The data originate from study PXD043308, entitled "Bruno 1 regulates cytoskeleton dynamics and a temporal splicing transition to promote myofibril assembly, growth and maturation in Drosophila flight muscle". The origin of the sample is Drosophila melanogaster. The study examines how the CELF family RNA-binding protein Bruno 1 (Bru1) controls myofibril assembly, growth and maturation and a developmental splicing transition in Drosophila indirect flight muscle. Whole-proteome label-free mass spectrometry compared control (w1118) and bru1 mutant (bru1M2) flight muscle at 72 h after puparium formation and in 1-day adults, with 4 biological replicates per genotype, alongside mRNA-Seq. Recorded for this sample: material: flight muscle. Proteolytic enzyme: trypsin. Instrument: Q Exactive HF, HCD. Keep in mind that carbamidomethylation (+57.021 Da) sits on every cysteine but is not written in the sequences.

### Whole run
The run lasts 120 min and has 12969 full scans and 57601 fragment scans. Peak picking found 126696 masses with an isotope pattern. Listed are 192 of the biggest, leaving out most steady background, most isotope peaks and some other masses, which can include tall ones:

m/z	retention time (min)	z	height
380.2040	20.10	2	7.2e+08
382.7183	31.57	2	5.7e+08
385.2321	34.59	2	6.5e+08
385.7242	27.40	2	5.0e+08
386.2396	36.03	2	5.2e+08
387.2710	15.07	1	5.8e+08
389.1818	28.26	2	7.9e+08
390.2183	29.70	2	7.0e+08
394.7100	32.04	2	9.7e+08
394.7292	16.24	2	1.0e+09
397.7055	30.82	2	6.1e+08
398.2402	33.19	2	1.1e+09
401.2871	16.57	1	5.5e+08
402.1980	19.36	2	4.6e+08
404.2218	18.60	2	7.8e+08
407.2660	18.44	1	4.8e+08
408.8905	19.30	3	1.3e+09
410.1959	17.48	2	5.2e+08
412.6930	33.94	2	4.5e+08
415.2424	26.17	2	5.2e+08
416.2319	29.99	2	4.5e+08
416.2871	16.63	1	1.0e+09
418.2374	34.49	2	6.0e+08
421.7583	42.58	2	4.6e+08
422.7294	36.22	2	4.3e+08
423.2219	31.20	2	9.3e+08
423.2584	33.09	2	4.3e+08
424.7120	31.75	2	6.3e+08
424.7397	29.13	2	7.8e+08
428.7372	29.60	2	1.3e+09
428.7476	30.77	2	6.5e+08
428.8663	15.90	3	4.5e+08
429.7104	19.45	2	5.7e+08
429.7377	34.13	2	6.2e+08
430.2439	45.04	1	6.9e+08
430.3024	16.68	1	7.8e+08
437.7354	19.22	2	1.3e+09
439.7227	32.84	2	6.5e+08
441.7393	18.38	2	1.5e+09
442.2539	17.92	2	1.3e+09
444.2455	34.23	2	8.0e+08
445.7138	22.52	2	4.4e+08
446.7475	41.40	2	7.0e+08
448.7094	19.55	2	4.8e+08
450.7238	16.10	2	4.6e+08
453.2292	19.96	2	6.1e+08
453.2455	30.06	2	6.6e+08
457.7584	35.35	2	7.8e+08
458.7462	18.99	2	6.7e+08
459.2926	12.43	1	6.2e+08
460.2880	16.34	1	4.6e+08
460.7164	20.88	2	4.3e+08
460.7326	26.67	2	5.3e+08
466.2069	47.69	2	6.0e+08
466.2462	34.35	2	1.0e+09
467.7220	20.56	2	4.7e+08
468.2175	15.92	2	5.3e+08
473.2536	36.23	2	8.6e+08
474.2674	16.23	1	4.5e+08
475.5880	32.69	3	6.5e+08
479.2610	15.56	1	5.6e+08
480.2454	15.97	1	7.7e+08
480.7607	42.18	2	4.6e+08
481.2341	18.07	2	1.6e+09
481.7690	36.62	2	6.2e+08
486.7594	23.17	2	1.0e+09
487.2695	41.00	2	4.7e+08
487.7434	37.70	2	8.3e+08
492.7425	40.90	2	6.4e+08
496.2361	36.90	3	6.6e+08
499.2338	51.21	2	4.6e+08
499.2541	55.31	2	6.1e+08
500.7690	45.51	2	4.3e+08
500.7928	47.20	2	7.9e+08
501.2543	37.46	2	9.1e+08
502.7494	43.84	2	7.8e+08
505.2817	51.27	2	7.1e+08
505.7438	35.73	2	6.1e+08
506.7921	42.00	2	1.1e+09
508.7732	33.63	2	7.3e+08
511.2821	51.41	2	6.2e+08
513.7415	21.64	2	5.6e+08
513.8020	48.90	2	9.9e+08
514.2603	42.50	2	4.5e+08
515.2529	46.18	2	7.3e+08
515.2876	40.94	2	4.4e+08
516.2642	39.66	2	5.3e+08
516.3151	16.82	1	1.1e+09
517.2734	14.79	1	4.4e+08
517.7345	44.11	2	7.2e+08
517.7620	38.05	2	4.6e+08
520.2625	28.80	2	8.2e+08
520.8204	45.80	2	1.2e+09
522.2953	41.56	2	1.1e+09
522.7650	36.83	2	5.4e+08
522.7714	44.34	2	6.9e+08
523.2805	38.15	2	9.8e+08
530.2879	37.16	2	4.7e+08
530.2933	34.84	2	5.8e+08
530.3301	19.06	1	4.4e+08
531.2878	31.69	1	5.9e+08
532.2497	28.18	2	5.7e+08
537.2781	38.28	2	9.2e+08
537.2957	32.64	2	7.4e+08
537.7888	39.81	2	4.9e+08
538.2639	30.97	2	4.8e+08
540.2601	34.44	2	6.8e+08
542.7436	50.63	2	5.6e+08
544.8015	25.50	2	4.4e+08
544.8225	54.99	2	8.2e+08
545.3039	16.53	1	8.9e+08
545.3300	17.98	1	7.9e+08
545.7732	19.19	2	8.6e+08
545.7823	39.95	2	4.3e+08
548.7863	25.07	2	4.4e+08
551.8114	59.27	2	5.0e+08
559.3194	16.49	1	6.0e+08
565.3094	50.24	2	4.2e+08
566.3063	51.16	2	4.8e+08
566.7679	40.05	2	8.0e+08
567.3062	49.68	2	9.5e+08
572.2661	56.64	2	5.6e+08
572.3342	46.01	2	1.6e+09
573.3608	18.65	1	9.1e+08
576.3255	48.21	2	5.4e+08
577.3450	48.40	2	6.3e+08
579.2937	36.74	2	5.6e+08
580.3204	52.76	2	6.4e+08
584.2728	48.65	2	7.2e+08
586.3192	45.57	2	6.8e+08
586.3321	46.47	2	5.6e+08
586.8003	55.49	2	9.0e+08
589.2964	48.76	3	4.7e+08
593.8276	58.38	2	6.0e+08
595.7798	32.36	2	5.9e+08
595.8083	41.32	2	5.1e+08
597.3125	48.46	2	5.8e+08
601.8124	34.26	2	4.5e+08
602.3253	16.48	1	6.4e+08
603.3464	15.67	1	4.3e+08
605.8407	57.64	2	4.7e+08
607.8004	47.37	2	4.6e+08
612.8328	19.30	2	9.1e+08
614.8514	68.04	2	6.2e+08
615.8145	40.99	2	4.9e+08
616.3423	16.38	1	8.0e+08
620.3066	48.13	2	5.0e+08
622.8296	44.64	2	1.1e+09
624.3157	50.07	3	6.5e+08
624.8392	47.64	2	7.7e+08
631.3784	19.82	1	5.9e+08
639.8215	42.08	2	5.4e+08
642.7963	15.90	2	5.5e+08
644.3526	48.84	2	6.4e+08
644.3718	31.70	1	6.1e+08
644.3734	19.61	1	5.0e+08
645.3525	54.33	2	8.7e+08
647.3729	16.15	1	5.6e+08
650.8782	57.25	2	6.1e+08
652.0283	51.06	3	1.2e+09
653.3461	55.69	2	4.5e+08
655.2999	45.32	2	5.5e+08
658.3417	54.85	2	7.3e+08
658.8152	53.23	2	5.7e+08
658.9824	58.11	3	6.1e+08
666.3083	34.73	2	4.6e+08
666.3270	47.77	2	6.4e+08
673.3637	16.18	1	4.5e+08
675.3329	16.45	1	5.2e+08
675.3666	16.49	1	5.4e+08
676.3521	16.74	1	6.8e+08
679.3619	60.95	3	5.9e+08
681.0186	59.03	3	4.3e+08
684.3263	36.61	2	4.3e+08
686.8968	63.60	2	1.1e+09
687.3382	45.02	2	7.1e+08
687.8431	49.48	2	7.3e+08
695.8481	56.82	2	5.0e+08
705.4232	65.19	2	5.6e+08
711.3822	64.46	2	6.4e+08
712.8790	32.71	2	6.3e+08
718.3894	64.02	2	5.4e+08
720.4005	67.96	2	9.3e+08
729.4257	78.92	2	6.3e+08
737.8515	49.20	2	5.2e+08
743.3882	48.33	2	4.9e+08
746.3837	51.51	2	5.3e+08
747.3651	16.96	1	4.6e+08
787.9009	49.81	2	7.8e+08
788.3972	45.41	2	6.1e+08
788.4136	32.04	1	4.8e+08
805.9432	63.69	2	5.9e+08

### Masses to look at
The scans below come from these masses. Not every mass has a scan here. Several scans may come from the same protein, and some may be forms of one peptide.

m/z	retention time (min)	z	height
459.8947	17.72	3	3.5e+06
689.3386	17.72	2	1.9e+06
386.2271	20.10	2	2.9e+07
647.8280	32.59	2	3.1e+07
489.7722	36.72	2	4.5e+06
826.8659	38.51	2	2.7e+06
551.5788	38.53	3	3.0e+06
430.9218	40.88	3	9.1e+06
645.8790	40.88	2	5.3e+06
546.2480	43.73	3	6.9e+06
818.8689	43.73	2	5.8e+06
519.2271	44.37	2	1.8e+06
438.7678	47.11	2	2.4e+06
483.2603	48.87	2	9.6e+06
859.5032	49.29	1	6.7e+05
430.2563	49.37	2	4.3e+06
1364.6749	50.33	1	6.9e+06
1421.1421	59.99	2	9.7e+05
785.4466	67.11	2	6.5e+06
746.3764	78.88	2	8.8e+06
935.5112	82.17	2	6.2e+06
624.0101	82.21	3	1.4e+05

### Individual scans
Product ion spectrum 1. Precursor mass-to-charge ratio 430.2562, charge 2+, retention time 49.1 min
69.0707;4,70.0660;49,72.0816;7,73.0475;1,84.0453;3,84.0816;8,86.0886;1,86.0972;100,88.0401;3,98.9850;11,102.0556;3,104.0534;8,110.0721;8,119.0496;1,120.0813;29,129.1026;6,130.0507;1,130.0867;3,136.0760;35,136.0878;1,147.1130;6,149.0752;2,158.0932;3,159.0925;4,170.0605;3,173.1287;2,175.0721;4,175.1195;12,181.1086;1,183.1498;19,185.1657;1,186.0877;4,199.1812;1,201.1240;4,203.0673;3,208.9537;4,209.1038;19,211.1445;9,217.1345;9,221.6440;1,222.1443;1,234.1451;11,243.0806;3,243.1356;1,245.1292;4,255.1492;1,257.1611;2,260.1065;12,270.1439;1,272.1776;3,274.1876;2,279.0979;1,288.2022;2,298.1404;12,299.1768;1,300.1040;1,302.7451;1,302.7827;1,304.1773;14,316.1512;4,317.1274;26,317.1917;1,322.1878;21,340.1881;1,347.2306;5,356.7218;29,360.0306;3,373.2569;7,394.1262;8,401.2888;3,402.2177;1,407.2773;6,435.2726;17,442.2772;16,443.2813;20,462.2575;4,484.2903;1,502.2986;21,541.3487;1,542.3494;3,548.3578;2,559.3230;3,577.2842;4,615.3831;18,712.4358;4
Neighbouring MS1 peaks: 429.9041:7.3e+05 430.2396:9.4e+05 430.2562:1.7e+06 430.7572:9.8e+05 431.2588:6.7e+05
Peaks accounted for: y1 (175.1195) | y2 (274.1876) | y3 (373.2569) | y4 (502.2986) | y5 (615.3831) | y6 (712.4358) | y6²⁺ (356.7218) | b2 (245.1292) | y1-NH3 (158.0932) | y2-NH3 (257.1611) | y4-H2O (484.2903) | a2 (217.1345) | internal-PL-CO (183.1498) | internal-PL (211.1445) | internal-LE (243.1356) | internal-PLE (340.1881) | Imm-P (70.0660) | Imm-V (72.0816) | Imm-E-H2O (84.0453) | Imm-L/I (86.0972) | Imm-E (102.0556) | Imm-F (120.0813)
Rank 1: FPLEVVR
Confidence: almost certain
Further peaks fit a co-eluting peptide: HALIIYDDLSK (3+, m/z 429.90): y1 (147.1130) | b2 (209.1038) | y2 (234.1451) | b3 (322.1878) | y3 (347.2306) | b4 (435.2726) | y4 (462.2575) | b5 (548.3578) | y5 (577.2842)

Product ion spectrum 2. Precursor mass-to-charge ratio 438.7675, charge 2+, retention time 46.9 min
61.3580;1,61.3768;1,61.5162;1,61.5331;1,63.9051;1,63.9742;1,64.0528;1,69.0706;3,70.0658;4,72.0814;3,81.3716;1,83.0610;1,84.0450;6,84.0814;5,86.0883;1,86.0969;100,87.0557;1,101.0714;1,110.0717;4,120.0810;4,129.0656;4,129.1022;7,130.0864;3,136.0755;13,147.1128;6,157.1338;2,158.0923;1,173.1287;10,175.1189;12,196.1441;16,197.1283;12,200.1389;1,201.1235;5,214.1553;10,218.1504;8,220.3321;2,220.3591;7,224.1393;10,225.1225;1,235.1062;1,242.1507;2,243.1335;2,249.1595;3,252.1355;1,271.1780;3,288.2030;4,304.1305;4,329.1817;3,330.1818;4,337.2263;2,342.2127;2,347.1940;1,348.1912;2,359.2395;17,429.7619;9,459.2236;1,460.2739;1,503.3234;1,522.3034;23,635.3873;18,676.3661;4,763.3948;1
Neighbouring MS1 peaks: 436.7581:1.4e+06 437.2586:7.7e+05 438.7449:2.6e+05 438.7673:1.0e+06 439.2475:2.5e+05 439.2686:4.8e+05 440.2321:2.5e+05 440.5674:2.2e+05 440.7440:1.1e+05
Peaks accounted for: y1 (175.1189) | y2 (288.2030) | y3 (359.2395) | y4 (522.3034) | y5 (635.3873) | b2 (242.1507) | y1-NH3 (158.0923) | y2-NH3 (271.1780) | y3-NH3 (342.2127) | b2-H2O (224.1393) | b2-NH3 (225.1225) | b3-H2O (337.2263) | a1 (101.0714) | a2 (214.1553) | parent-H2O²⁺ (429.7619) | internal-YA (235.1062) | internal-LYA (348.1912) | Imm-Q-NH3 (84.0450) | Imm-L/I (86.0969) | Imm-Y (136.0755)
Rank 1: QLLYAIR
Confidence: almost certain

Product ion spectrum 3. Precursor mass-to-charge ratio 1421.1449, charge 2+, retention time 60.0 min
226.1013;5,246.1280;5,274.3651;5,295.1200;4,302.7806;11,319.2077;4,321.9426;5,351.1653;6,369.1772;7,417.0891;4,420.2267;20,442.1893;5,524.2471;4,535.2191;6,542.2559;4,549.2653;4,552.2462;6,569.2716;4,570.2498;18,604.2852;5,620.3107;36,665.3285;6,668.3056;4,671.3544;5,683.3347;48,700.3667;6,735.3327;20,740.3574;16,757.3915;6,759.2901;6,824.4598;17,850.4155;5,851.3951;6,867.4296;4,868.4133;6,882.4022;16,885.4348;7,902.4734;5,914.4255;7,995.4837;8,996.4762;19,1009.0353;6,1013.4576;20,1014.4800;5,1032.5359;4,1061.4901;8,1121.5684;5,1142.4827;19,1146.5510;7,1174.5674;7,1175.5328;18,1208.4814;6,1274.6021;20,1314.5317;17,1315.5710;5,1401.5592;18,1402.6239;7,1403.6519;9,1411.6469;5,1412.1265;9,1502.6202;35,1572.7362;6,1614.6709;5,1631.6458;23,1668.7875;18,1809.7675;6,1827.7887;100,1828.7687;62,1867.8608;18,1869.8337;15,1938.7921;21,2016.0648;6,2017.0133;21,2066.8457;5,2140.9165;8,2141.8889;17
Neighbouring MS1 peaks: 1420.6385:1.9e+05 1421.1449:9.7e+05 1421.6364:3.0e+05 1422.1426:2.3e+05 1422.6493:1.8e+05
Peaks accounted for: y3 (420.2267) | y4 (549.2653) | y5 (620.3107) | y6 (735.3327) | y7 (882.4022) | y8 (1013.4576) | y9 (1142.4827) | y11 (1314.5317) | y12 (1401.5592) | y13 (1502.6202) | y14 (1631.6458) | y16 (1827.7887) | y19 (2140.9165) | b7 (700.3667) | b8 (757.3915) | b9 (885.4348) | y16-H2O (1809.7675) | y17-NH3 (1938.7921) | y18-NH3 (2066.8457) | y21-H2O²⁺ (1175.5328) | b4-NH3 (369.1772) | b6-H2O (569.2716) | b6-NH3 (570.2498) | b7-NH3 (683.3347) | b8-NH3 (740.3574) | b9-H2O (867.4296) | b9-NH3 (868.4133) | b10-H2O (995.4837) | b10-NH3 (996.4762) | parent-H2O²⁺ (1411.6469) | parent-NH3²⁺ (1412.1265)
Rank 1: QLSGSNLGQQPVETSGDEMFDAECLK picked at isotope +1
Confidence: almost certain

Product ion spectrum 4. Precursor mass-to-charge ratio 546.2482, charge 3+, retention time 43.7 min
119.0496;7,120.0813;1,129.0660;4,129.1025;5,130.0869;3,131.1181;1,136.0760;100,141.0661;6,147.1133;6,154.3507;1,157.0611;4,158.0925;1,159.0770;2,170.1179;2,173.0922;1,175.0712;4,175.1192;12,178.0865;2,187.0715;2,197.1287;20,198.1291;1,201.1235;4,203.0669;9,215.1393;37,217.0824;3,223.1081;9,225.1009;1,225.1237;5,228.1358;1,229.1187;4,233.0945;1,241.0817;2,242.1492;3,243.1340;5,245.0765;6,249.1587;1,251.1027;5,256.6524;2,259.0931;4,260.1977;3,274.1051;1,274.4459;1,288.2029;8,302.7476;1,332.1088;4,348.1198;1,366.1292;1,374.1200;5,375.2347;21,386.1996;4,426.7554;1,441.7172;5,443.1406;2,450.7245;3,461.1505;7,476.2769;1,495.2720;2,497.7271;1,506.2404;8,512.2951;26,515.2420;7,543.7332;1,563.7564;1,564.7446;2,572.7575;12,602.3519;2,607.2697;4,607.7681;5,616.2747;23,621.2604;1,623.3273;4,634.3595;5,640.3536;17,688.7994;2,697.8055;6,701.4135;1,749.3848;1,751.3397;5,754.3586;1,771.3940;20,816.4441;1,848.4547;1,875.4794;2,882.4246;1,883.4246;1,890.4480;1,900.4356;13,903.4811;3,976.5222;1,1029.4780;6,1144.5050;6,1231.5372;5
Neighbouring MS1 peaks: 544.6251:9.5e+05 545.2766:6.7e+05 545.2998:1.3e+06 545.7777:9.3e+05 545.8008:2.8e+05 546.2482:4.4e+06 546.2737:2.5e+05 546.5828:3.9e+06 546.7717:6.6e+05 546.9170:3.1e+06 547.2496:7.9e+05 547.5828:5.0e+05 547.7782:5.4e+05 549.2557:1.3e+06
Peaks accounted for: y1 (175.1192) | y2 (288.2029) | y3 (375.2347) | y4 (512.2951) | y4²⁺ (256.6524) | y5 (640.3536) | y6 (771.3940) | y6²⁺ (386.1996) | y7 (900.4356) | y7²⁺ (450.7245) | y8 (1029.4780) | y8²⁺ (515.2420) | y9 (1144.5050) | y9²⁺ (572.7575) | y10 (1231.5372) | y10²⁺ (616.2747) | y11²⁺ (697.8055) | b2 (243.1340) | y1-NH3 (158.0925) | y4-NH3 (495.2720) | y5-NH3 (623.3273) | y7-H2O (882.4246) | y7-H2O²⁺ (441.7172) | y8-H2O²⁺ (506.2404) | y9-H2O²⁺ (563.7564) | y10-H2O²⁺ (607.2697) | y11-H2O²⁺ (688.7994) | b2-H2O (225.1237) | a2 (215.1393) | internal-SD-CO (175.0712) | internal-SL (201.1235) | internal-SD (203.0669) | internal-DE-CO (217.0824) | internal-YS-CO (223.1081) | internal-YS-H2O (233.0945) | internal-EE-H2O (241.0817) | internal-DE (245.0765) | internal-YS (251.1027) | internal-EE (259.0931) | internal-SDE (332.1088) | internal-YSD-H2O (348.1198) | internal-YSD (366.1292) | internal-DEE (374.1200) | internal-SDEE (461.1505) | Imm-Y (136.0760) | y10-H2O²⁺+i (607.7681)
Rank 1: ELYSDEEMQHSLR
Confidence: almost certain
Further peaks fit a co-eluting peptide: ADSDVNIDLK (2+, m/z 545.28): y1 (147.1133) | b2 (187.0715) | y2 (260.1977) | b3 (274.1051) | y5 (602.3519) | y7 (816.4441) | y8 (903.4811)

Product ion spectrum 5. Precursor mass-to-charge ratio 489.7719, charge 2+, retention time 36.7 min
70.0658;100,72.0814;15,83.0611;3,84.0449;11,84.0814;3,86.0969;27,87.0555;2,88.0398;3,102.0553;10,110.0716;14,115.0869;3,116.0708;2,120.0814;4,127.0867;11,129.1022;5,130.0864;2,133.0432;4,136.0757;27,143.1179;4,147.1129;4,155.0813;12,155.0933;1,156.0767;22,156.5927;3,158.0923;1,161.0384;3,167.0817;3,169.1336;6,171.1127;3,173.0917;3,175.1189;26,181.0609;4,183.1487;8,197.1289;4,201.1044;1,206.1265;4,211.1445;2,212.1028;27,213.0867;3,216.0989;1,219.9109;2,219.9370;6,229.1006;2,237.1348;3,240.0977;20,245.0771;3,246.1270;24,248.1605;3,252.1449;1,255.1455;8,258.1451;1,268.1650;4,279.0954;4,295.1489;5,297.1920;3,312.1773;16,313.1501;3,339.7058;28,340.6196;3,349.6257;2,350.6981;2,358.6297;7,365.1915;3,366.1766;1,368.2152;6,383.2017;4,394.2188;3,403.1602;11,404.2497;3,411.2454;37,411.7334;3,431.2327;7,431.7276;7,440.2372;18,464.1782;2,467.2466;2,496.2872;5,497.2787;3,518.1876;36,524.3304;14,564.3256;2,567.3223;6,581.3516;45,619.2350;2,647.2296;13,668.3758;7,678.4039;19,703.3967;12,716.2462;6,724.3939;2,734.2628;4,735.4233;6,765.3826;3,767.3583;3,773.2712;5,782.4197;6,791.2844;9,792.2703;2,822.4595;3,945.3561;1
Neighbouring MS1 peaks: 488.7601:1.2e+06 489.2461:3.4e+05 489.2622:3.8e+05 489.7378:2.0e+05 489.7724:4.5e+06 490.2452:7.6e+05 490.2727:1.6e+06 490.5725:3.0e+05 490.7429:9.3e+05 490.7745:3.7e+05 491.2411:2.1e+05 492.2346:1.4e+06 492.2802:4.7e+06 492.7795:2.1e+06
Peaks accounted for: y1 (156.0767) | y2 (255.1455) | y3 (383.2017) | y4 (496.2872) | y5 (567.3223) | y6 (668.3758) | y7 (782.4197) | y8²⁺ (440.2372) | b2 (197.1289) | b7 (724.3939) | y2-H2O (237.1348) | y3-H2O (365.1915) | y3-NH3 (366.1766) | y7-NH3 (765.3826) | y8-H2O²⁺ (431.2327) | y8-NH3²⁺ (431.7276) | a2 (169.1336) | internal-PNT (313.1501) | Imm-P (70.0658) | Imm-V (72.0814) | Imm-Q-NH3 (84.0449) | Imm-L/I (86.0969) | Imm-N (87.0555) | Imm-H (110.0716)
Rank 1: VPNTALQVH
Confidence: almost certain

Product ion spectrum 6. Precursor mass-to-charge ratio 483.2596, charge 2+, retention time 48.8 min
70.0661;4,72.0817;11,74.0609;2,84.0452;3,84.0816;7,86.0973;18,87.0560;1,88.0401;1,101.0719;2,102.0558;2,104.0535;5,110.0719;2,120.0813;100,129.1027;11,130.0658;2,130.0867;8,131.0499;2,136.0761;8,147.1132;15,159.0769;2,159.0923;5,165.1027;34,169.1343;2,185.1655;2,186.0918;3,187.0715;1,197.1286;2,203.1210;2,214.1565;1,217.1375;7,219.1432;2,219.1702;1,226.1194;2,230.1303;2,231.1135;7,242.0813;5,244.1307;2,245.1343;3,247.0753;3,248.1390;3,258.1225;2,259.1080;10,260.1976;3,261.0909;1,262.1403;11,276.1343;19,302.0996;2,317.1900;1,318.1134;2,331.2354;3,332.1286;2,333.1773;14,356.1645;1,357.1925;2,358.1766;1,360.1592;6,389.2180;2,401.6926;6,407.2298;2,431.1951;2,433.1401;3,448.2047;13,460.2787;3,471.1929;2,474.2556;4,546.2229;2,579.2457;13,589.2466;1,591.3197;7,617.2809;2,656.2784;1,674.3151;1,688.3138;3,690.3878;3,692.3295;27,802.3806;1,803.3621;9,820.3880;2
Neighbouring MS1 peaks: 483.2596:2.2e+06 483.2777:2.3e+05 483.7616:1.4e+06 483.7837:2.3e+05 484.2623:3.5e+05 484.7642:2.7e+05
Peaks accounted for: y1 (147.1132) | y2 (260.1976) | y3 (331.2354) | y4 (460.2787) | y5 (591.3197) | y6 (690.3878) | b2 (276.1343) | y1-H2O (129.1027) | y1-NH3 (130.0867) | b2-H2O (258.1225) | b2-NH3 (259.1080) | b3-H2O (357.1925) | b3-NH3 (358.1766) | b5-H2O (617.2809) | b6-H2O (688.3138) | b7-NH3 (802.3806) | a1 (101.0719) | a2 (248.1390) | parent-H2O²⁺ (474.2556) | internal-ME (261.0909) | internal-MEA (332.1286) | internal-VME (360.1592) | internal-VMEA (431.1951) | Imm-V (72.0817) | Imm-E-H2O (84.0452) | Imm-K-NH3 (84.0816) | Imm-L/I (86.0973) | Imm-E (102.0558) | Imm-M (104.0535) | Imm-F (120.0813)
Rank 1: QFVMEALK
Confidence: almost certain

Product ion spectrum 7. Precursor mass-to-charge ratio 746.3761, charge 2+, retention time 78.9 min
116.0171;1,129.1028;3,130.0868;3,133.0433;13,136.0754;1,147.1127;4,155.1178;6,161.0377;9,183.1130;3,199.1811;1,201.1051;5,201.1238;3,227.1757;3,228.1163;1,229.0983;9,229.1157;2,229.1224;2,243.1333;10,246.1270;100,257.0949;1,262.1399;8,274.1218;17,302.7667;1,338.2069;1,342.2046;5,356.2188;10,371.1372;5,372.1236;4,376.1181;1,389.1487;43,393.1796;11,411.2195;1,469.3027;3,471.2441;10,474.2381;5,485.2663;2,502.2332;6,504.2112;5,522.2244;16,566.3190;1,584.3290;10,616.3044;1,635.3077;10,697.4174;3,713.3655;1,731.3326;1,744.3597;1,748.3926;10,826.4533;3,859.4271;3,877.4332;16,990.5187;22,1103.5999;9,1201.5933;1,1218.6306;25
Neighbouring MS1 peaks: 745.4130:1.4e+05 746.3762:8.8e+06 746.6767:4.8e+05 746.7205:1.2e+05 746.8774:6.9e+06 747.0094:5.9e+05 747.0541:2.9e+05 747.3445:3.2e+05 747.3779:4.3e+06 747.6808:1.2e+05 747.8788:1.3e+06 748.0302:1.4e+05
Peaks accounted for: y1 (147.1127) | y2 (262.1399) | y3 (393.1796) | y4 (522.2244) | y5 (635.3077) | y6 (748.3926) | y7 (877.4332) | y8 (990.5187) | y9 (1103.5999) | y10 (1218.6306) | b2 (274.1218) | b3 (389.1487) | b4 (502.2332) | b6 (744.3597) | y1-H2O (129.1028) | y1-NH3 (130.0868) | y4-H2O (504.2112) | y7-H2O (859.4271) | y10-NH3 (1201.5933) | b3-H2O (371.1372) | a1 (133.0433) | a2 (246.1270) | a4 (474.2381) | internal-IL-CO (199.1811) | internal-IL (227.1757) | internal-LE (243.1333) | internal-ILE-H2O (338.2069) | internal-IDI (342.2046) | internal-ILE (356.2188) | internal-EMD (376.1181) | internal-ILEL (469.3027) | internal-DILE (471.2441)
Rank 1: CIDILELIEMDK
Confidence: almost certain

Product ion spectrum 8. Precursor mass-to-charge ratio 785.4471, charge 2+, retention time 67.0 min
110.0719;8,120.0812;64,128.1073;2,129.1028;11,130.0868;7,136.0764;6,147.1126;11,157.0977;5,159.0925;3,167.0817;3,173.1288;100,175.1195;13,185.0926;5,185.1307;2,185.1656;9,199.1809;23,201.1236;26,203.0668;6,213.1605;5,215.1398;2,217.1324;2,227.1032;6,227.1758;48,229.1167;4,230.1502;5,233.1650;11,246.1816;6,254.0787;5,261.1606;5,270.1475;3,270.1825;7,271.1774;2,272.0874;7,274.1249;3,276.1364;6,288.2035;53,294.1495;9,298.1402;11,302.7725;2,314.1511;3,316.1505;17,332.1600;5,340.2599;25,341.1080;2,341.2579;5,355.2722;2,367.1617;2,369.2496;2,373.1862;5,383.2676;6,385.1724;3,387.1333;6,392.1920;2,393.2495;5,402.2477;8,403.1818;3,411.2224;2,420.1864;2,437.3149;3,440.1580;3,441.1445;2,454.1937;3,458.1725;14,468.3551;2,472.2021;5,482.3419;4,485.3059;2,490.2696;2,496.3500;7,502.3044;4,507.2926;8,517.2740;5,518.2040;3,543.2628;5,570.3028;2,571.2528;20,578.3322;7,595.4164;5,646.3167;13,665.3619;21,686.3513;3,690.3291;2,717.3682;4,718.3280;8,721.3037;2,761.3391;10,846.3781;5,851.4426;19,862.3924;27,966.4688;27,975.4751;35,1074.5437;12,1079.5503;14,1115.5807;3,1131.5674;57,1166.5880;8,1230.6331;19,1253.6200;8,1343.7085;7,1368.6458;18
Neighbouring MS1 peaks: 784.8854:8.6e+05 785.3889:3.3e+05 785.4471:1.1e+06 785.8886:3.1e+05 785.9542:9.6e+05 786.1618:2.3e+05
Peaks accounted for: y1 (175.1195) | y3 (402.2477) | y4 (517.2740) | y5 (646.3167) | y6 (761.3391) | y7 (862.3924) | y8 (975.4751) | y9 (1074.5437) | y10 (1131.5674) | y11 (1230.6331) | y12 (1343.7085) | b2 (227.1758) | b3 (340.2599) | b5 (496.3500) | b6 (595.4164) | a2 (199.1809) | a5 (468.3551) | internal-LVG (270.1825) | internal-LVGV (369.2496) | internal-LLVG (383.2676) | internal-EDVQ (472.2021)
Rank 1: LLLVGVLTDEDVQR
Confidence: almost certain
Further peaks fit a co-eluting peptide: SIDSSLDWSANFVK (2+, m/z 784.88): y1 (147.1126) | b2 (201.1236) | y2 (246.1816) | b3 (316.1505) | y3 (393.2495) | b4 (403.1818) | y4 (507.2926) | y5 (578.3322) | y6 (665.3619) | b7 (718.3280) | y7 (851.4426) | y8 (966.4688) | y9 (1079.5503) | y10 (1166.5880) | y11 (1253.6200) | y12 (1368.6458)

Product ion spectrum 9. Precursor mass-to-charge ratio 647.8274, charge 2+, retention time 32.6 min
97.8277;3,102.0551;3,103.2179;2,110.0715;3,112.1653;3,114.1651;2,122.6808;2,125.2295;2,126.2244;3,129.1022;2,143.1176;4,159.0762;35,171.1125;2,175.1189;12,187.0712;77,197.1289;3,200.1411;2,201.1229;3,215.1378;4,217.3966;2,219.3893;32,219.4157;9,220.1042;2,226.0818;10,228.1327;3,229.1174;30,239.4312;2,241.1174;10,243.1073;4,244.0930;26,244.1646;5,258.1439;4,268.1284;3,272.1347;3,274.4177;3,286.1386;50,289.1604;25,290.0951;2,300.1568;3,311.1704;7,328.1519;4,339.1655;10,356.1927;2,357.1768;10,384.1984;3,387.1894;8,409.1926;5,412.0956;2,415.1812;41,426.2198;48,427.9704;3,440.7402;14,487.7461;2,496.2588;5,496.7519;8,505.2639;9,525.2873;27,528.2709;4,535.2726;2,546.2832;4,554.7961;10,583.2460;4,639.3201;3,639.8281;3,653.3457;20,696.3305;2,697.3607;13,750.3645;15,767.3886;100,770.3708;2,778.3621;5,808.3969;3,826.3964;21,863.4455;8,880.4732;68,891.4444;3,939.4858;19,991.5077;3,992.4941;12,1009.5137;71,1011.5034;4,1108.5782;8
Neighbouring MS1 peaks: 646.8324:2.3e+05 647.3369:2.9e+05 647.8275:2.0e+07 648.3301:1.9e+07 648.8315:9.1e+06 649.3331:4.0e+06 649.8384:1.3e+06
Peaks accounted for: y1 (175.1189) | y2 (289.1604) | y3 (426.2198) | y4 (525.2873) | y5 (653.3457) | y6 (767.3886) | y6²⁺ (384.1984) | y7 (880.4732) | y7²⁺ (440.7402) | y8 (1009.5137) | y8²⁺ (505.2639) | y9 (1108.5782) | y9²⁺ (554.7961) | b2 (187.0712) | b3 (286.1386) | b4 (415.1812) | b5 (528.2709) | b7 (770.3708) | y2-NH3 (272.1347) | y3-NH3 (409.1926) | y6-NH3 (750.3645) | y7-NH3 (863.4455) | y8-H2O (991.5077) | y8-NH3 (992.4941) | y8-H2O²⁺ (496.2588) | y8-NH3²⁺ (496.7519) | y9-NH3²⁺ (546.2832) | b3-H2O (268.1284) | a2 (159.0762) | a3 (258.1439) | a4 (387.1894) | parent-NH3²⁺ (639.3201) | internal-AV-CO (143.1176) | internal-AV (171.1125) | internal-IN-CO (200.1411) | internal-VE-CO (201.1229) | internal-IN (228.1327) | internal-VE (229.1174) | internal-NQ (243.1073) | internal-AVE (300.1568) | internal-EIN-H2O (339.1655) | internal-INQ (356.1927) | internal-EIN (357.1768) | Imm-E (102.0551) | Imm-H (110.0715)
Rank 1: DAVEINQVHNR
Confidence: almost certain

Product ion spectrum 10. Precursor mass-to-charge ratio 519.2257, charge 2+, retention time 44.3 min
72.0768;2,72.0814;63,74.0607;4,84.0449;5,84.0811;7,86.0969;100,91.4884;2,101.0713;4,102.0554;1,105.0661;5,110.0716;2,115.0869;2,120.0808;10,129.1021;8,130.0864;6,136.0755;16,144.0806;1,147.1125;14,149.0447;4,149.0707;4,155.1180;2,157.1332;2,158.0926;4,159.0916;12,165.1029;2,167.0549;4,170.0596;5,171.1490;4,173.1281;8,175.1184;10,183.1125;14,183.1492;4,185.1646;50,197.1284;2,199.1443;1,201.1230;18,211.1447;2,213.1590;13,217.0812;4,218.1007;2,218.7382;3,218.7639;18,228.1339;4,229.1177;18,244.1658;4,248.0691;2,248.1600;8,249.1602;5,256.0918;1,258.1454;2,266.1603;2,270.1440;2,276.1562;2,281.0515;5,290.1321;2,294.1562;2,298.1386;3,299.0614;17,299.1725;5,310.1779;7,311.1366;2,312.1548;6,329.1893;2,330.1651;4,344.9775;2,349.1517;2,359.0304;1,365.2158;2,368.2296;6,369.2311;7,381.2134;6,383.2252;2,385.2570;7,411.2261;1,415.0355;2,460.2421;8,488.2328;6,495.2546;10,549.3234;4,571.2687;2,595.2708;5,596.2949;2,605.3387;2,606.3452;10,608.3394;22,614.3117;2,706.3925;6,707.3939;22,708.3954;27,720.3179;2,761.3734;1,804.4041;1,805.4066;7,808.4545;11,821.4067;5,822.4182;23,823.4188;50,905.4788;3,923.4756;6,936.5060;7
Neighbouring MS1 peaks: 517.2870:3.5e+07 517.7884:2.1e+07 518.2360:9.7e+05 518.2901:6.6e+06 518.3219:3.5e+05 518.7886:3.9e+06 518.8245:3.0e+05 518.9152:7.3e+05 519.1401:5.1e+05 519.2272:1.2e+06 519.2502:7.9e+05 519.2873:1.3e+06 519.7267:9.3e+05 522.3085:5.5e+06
Peaks accounted for: y1 (147.1125) | y2 (248.1600) | y4 (460.2421) | y6 (720.3179) | y1-H2O (129.1021) | y1-NH3 (130.0864) | y5-H2O (571.2687) | a2 (290.1321) | Imm-T (74.0607) | Imm-E-H2O (84.0449) | Imm-K-NH3 (84.0811) | Imm-E (102.0554) | Imm-W (159.0916)
Rank 1: WMMEPDTK
Confidence: about even

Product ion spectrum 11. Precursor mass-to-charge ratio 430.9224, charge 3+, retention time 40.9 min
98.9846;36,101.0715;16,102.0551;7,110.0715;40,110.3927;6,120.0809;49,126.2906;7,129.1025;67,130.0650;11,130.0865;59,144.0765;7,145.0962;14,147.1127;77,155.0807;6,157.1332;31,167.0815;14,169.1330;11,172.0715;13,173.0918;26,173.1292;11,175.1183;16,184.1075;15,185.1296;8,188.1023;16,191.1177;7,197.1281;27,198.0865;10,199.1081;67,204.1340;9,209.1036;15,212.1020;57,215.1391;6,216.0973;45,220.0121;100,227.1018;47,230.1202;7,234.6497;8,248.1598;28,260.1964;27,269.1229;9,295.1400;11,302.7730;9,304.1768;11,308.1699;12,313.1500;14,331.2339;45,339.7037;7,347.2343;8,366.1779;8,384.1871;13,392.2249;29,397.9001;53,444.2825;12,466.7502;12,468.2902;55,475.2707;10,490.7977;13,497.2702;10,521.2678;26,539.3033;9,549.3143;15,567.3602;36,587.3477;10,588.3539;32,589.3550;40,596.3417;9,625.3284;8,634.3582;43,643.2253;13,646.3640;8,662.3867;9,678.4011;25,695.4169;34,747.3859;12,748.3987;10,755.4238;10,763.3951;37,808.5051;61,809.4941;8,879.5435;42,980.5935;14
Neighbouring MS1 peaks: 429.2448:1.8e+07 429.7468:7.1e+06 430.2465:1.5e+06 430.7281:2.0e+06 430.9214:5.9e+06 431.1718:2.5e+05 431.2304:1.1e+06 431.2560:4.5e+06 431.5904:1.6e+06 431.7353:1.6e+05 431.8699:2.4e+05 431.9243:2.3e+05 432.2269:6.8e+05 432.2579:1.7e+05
Relative to scan 5, this peptide measures about 312.22 Da heavier. Shared peaks include scan 5's b2. Shifted by that mass: that scan's y1 to 468.2902 (y4 here), y2 to 567.3602 (y5 here), y3 to 695.4169 (y6 here), y4 to 808.5051 (y7 here), y5 to 879.5435 (y8 here).
Peaks accounted for: y1 (147.1127) | y2 (260.1964) | y3 (331.2339) | y4 (468.2902) | y4²⁺ (234.6497) | y5 (567.3602) | y6 (695.4169) | y7 (808.5051) | y8 (879.5435) | y9 (980.5935) | y9²⁺ (490.7977) | y11³⁺ (397.9001) | b2 (197.1281) | b6 (596.3417) | y1-H2O (129.1025) | y1-NH3 (130.0865) | y6-NH3²⁺ (339.7037) | y10-NH3²⁺ (539.3033) | a2 (169.1330) | internal-PNT-H2O (295.1400) | internal-VHA (308.1699) | internal-PNT (313.1500) | internal-PNTA (384.1871) | internal-PNTAL (497.2702) | internal-PNTALQ (625.3284) | Imm-Q (101.0715) | Imm-H (110.0715)
Rank 1: VPNTALQVHALK
Confidence: almost certain

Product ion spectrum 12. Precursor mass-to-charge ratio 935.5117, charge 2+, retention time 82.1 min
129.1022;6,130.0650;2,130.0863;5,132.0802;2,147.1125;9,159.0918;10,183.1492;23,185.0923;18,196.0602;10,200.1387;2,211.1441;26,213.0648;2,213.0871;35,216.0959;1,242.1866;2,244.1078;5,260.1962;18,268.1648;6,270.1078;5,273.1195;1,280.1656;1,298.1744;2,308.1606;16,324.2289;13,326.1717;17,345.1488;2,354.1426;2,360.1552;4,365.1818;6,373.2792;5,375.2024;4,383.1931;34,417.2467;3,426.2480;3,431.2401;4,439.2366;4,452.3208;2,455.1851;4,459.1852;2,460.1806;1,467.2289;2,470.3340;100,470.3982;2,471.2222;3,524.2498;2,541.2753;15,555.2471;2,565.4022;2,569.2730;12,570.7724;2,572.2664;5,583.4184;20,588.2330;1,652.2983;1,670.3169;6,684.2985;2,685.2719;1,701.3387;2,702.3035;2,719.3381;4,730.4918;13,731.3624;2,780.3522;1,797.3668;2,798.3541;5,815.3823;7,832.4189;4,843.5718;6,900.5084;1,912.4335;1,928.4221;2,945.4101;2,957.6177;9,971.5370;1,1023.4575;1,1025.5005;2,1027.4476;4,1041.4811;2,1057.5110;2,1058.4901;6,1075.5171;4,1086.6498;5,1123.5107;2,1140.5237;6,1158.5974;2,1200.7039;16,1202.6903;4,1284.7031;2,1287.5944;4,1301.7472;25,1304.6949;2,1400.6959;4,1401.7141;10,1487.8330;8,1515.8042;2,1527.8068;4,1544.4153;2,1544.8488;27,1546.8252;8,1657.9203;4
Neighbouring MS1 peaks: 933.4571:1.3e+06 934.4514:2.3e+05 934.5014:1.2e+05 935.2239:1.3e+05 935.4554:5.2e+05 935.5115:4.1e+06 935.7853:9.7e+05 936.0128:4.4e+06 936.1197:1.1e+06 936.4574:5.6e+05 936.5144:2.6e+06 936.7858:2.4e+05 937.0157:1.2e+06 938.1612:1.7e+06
Peaks accounted for: y1 (147.1125) | y2 (260.1962) | y3 (373.2792) | y4 (470.3340) | y5 (583.4184) | y6 (730.4918) | y7 (843.5718) | y8 (957.6177) | y9 (1086.6498) | y10 (1200.7039) | y11 (1301.7472) | y12 (1487.8330) | y13 (1544.8488) | y14 (1657.9203) | b2 (213.0871) | b3 (326.1717) | b4 (383.1931) | b5 (569.2730) | b6 (670.3169) | b9 (1027.4476) | b10 (1140.5237) | b11 (1287.5944) | b12 (1400.6959) | y1-H2O (129.1022) | y1-NH3 (130.0863) | y2-H2O (242.1866) | y4-H2O (452.3208) | y11-NH3 (1284.7031) | y13-NH3 (1527.8068) | b3-H2O (308.1606) | b4-H2O (365.1818) | b6-H2O (652.2983) | b10-NH3 (1123.5107) | a2 (185.0923) | a3 (298.1744) | a5 (541.2753) | internal-PI-CO (183.1492) | internal-PI (211.1441) | internal-TN (216.0959) | internal-GW (244.1078) | internal-PIG (268.1648) | internal-LPL (324.2289) | internal-NLF (375.2024) | internal-TNEN (459.1852) | internal-NENL (471.2222) | Imm-W (159.0918)
Rank 1: DPIGWTNENLFLPLIK
Confidence: almost certain

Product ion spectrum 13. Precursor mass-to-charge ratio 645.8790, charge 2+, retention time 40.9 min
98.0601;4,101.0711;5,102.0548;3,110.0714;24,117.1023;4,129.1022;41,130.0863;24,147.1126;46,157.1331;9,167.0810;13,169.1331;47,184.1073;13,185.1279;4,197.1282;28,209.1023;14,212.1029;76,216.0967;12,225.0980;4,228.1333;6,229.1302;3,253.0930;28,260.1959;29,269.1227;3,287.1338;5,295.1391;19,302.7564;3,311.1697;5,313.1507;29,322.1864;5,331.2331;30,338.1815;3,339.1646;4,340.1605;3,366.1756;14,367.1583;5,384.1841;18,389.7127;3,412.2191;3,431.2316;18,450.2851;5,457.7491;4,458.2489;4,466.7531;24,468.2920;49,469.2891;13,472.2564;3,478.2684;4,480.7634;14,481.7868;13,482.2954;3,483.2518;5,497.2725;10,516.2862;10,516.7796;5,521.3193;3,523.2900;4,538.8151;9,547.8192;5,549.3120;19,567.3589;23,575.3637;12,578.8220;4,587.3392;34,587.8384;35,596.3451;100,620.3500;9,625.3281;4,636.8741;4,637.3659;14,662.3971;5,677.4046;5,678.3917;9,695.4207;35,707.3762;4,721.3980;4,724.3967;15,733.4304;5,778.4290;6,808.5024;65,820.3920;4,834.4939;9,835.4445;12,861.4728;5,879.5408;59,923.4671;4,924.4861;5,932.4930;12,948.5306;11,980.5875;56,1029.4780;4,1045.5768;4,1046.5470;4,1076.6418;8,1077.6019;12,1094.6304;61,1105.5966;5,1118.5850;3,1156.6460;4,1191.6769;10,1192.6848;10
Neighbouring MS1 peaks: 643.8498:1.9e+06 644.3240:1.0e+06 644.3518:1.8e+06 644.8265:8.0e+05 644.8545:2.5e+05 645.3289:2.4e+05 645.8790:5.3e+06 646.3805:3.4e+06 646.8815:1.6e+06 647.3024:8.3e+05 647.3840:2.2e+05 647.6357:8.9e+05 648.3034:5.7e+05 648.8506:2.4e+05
The same neutral mass as scan 11, at another charge and at about the same time. Shared peaks include scan 11's y2, y3, y4, y5, y6, y7, y8 and y9.
Peaks accounted for: y1 (147.1126) | y2 (260.1959) | y3 (331.2331) | y4 (468.2920) | y5 (567.3589) | y6 (695.4207) | y7 (808.5024) | y8 (879.5408) | y9 (980.5875) | y10 (1094.6304) | y10²⁺ (547.8192) | y11 (1191.6769) | b2 (197.1282) | b3 (311.1697) | b4 (412.2191) | b5 (483.2518) | b6 (596.3451) | b7 (724.3967) | b9²⁺ (480.7634) | b10²⁺ (516.2862) | y1-H2O (129.1022) | y1-NH3 (130.0863) | y4-H2O (450.2851) | y6-NH3 (678.3917) | y9-H2O²⁺ (481.7868) | y10-NH3 (1077.6019) | y10-H2O²⁺ (538.8151) | y11-H2O²⁺ (587.3392) | y11-NH3²⁺ (587.8384) | b7-NH3 (707.3762) | b9-NH3²⁺ (472.2564) | a2 (169.1331) | parent-H2O²⁺ (636.8741) | parent-NH3²⁺ (637.3659) | internal-AL-CO (157.1331) | internal-PN-CO (184.1073) | internal-AL (185.1279) | internal-HA (209.1023) | internal-PN (212.1029) | internal-NT (216.0967) | internal-QV (228.1333) | internal-NTA-H2O (269.1227) | internal-NTA (287.1338) | internal-PNT-H2O (295.1391) | internal-PNT (313.1507) | internal-HAL (322.1864) | internal-PNTA (384.1841) | internal-PNTAL (497.2725) | internal-PNTALQ (625.3281) | Imm-Q (101.0711) | Imm-H (110.0714) | y11+i (1192.6848)
Rank 1: VPNTALQVHALK
Confidence: almost certain

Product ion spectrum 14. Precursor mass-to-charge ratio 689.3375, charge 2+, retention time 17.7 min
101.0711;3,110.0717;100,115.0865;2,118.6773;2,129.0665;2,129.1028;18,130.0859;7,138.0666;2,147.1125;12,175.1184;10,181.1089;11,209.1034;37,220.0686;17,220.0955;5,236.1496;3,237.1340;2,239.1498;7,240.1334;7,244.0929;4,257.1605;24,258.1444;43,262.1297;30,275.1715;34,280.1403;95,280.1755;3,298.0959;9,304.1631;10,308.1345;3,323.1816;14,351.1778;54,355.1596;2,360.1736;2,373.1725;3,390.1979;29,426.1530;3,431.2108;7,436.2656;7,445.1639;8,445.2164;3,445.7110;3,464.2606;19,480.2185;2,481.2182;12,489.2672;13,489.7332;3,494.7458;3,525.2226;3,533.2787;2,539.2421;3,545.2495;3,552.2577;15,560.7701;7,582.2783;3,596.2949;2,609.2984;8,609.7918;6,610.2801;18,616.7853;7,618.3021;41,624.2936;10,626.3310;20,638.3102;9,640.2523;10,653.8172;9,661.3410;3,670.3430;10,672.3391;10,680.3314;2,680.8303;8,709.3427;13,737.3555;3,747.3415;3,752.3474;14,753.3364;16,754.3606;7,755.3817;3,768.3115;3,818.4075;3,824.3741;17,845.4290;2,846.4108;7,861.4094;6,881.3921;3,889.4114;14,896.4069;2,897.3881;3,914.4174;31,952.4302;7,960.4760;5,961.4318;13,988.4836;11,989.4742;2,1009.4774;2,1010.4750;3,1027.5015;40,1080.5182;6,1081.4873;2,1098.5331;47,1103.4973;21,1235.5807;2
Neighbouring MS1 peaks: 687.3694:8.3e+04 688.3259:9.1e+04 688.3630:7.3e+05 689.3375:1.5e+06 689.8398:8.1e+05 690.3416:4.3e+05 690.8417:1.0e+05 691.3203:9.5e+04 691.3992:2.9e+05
Peaks accounted for: y1 (147.1125) | y2 (275.1715) | y3 (390.1979) | y4 (489.2672) | y5 (626.3310) | y7 (914.4174) | y8 (1027.5015) | y9 (1098.5331) | y10 (1235.5807) | y10²⁺ (618.3021) | y11²⁺ (653.8172) | b3 (280.1403) | b4 (351.1778) | b5 (464.2606) | b6 (624.2936) | b7 (752.3474) | b8 (889.4114) | b8²⁺ (445.2164) | b9 (988.4836) | b9²⁺ (494.7458) | b10 (1103.4973) | b10²⁺ (552.2577) | y1-H2O (129.1028) | y1-NH3 (130.0859) | y2-H2O (257.1605) | y2-NH3 (258.1444) | y3-NH3 (373.1725) | y5-NH3 (609.2984) | y6-NH3 (737.3555) | y7-H2O (896.4069) | y7-NH3 (897.3881) | y8-H2O (1009.4774) | y8-NH3 (1010.4750) | y9-H2O (1080.5182) | y10-NH3²⁺ (609.7918) | b3-H2O (262.1297) | a2 (115.0865) | a4 (323.1816) | a5 (436.2656) | a6 (596.2949) | a8 (861.4094) | parent-H2O²⁺ (680.3314) | parent-NH3²⁺ (680.8303) | internal-AH-CO (181.1089) | internal-AH (209.1034) | internal-HV (237.1340) | internal-DQ (244.0929) | internal-CQH (426.1530) | internal-QHVD (480.2185) | internal-CQHV (525.2226) | internal-LCQH (539.2421) | Imm-Q (101.0711) | Imm-H (110.0717)
Rank 1: AAHALCQHVDQK
Confidence: almost certain

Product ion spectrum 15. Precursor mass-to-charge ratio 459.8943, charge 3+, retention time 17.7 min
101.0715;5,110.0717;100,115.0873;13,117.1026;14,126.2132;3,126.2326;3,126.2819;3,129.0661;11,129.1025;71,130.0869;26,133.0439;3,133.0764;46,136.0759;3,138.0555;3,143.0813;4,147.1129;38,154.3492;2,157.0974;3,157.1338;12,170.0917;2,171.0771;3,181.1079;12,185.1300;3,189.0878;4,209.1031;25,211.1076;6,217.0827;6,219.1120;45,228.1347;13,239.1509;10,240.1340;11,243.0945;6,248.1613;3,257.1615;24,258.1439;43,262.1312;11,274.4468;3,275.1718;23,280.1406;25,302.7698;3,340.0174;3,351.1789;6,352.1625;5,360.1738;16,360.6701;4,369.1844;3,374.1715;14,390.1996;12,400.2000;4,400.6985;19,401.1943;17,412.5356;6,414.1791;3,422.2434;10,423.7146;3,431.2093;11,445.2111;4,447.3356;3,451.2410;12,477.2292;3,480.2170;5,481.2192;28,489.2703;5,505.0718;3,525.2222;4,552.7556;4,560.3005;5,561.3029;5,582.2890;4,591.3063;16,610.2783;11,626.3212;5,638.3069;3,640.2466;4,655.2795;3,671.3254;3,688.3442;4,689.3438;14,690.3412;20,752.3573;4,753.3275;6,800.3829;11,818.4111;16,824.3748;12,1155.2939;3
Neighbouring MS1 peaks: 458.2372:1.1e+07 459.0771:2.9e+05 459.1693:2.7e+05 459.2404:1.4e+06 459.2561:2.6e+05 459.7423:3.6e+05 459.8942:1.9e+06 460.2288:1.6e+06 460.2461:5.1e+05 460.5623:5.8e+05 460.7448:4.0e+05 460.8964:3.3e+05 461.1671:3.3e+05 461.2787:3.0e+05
Same neutral mass as scan 14, at another charge and at about the same time. Recurring here: that scan's b4, b7, b8²⁺, y1, y2, y3, y4 and y5.
Peaks accounted for: y1 (147.1129) | y2 (275.1718) | y3 (390.1996) | y4 (489.2703) | y5 (626.3212) | y10³⁺ (412.5356) | b2 (143.0813) | b3 (280.1406) | b4 (351.1789) | b7 (752.3573) | b8²⁺ (445.2111) | y1-H2O (129.1025) | y1-NH3 (130.0869) | y2-H2O (257.1615) | y2-NH3 (258.1439) | y6-NH3²⁺ (369.1844) | b3-H2O (262.1312) | a2 (115.0873) | parent²⁺ (689.3438) | internal-HVD (352.1625) | internal-CQHV (525.2222) | Imm-Q (101.0715) | Imm-H (110.0717) | Imm-C(cam) (133.0439)
Rank 1: AAHALCQHVDQK
Confidence: almost certain

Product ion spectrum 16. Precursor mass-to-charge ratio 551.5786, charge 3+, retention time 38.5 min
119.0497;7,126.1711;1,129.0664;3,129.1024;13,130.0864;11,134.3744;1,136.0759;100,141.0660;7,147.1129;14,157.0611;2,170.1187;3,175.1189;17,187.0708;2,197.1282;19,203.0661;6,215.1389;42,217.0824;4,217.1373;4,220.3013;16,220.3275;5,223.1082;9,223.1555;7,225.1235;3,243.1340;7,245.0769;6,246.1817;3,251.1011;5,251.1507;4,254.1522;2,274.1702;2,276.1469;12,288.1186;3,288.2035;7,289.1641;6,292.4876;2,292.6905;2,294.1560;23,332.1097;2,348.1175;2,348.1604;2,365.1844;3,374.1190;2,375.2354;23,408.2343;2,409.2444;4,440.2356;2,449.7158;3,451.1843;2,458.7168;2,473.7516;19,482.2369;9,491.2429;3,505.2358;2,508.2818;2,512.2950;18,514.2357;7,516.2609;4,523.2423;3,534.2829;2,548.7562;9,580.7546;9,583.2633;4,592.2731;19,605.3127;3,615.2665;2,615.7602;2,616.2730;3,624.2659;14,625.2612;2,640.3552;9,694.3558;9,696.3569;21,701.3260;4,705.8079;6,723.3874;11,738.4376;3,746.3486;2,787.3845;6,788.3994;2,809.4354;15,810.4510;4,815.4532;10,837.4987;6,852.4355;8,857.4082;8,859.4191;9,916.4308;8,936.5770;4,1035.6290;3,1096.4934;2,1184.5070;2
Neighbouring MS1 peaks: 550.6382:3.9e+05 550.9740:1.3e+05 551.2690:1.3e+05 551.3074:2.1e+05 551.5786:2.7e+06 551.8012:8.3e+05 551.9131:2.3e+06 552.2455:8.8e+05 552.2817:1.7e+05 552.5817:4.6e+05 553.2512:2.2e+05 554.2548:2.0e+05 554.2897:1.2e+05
Compared with scan 4, the neutral mass is about 15.99 Da heavier. Shared peaks include scan 4's b2, y1, y2, y3, y4 and y5. Shifted by that mass, divided by the ion's charge: scan 4's y6 to 787.3845, y7 to 916.4308, y7²⁺ to 458.7168, y8²⁺ to 523.2423, y9²⁺ to 580.7546.
Peaks accounted for: y1 (175.1189) | y2 (288.2035) | y3 (375.2354) | y4 (512.2950) | y5 (640.3552) | y6 (787.3845) | y7 (916.4308) | y7²⁺ (458.7168) | y8²⁺ (523.2423) | y9²⁺ (580.7546) | y10²⁺ (624.2659) | y11²⁺ (705.8079) | b2 (243.1340) | y6-CH4SO (723.3874) | y7-CH4SO (852.4355) | y7-H2O²⁺ (449.7158) | y8-CH4SO²⁺ (491.2429) | y8-H2O²⁺ (514.2357) | y9-CH4SO²⁺ (548.7562) | y10-CH4SO²⁺ (592.2731) | y10-H2O²⁺ (615.2665) | y10-NH3²⁺ (615.7602) | b2-H2O (225.1235) | a2 (215.1389) | internal-SD (203.0661) | internal-DE-CO (217.0824) | internal-YS-CO (223.1082) | internal-DE (245.0769) | internal-YS (251.1011) | internal-SDE (332.1097) | internal-DEE (374.1190) | Imm-Y (136.0759)
Rank 1: ELYSDEEM(ox)QHSLR
Confidence: almost certain

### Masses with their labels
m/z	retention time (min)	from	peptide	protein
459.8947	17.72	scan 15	AAHALCQHVDQK	RyR
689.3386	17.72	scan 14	AAHALCQHVDQK	RyR
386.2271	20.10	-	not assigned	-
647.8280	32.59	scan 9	DAVEINQVHNR	RyR
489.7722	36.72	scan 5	VPNTALQVH	RyR
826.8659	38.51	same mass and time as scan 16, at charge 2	ELYSDEEM(ox)QHSLR	RyR
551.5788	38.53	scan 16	ELYSDEEM(ox)QHSLR	RyR
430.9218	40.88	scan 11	VPNTALQVHALK	RyR
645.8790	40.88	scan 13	VPNTALQVHALK	RyR
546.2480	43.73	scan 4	ELYSDEEMQHSLR	RyR
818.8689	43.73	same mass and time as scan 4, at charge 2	ELYSDEEMQHSLR	RyR
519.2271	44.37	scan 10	WMMEPDTK (uncertain)	RyR, if the peptide is right
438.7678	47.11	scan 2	QLLYAIR	RyR
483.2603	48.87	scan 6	QFVMEALK	RyR
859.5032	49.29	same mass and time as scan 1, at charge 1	FPLEVVR	RyR
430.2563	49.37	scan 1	FPLEVVR	RyR
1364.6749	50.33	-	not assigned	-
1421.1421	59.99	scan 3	QLSGSNLGQQPVETSGDEMFDAECLK picked at isotope +1	RyR
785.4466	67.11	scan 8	LLLVGVLTDEDVQR	RyR
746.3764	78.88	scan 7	CIDILELIEMDK	RyR
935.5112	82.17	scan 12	DPIGWTNENLFLPLIK	RyR
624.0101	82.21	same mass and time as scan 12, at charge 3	DPIGWTNENLFLPLIK	RyR

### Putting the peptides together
- Scans 1, 2, 3, 4, 5, 6, 7, 8, 9, 11, 12, 13, 14, 15 and 16: 12 peptides of Ryanodine receptor (RyR, Q24498). These scans cover residues 1502-1527, 1710-1721, 1749-1760, 1783-1801, 1846-1858, 1903-1944 and 1949-1962 of its 5127 residues. Scan 10 may belong here too.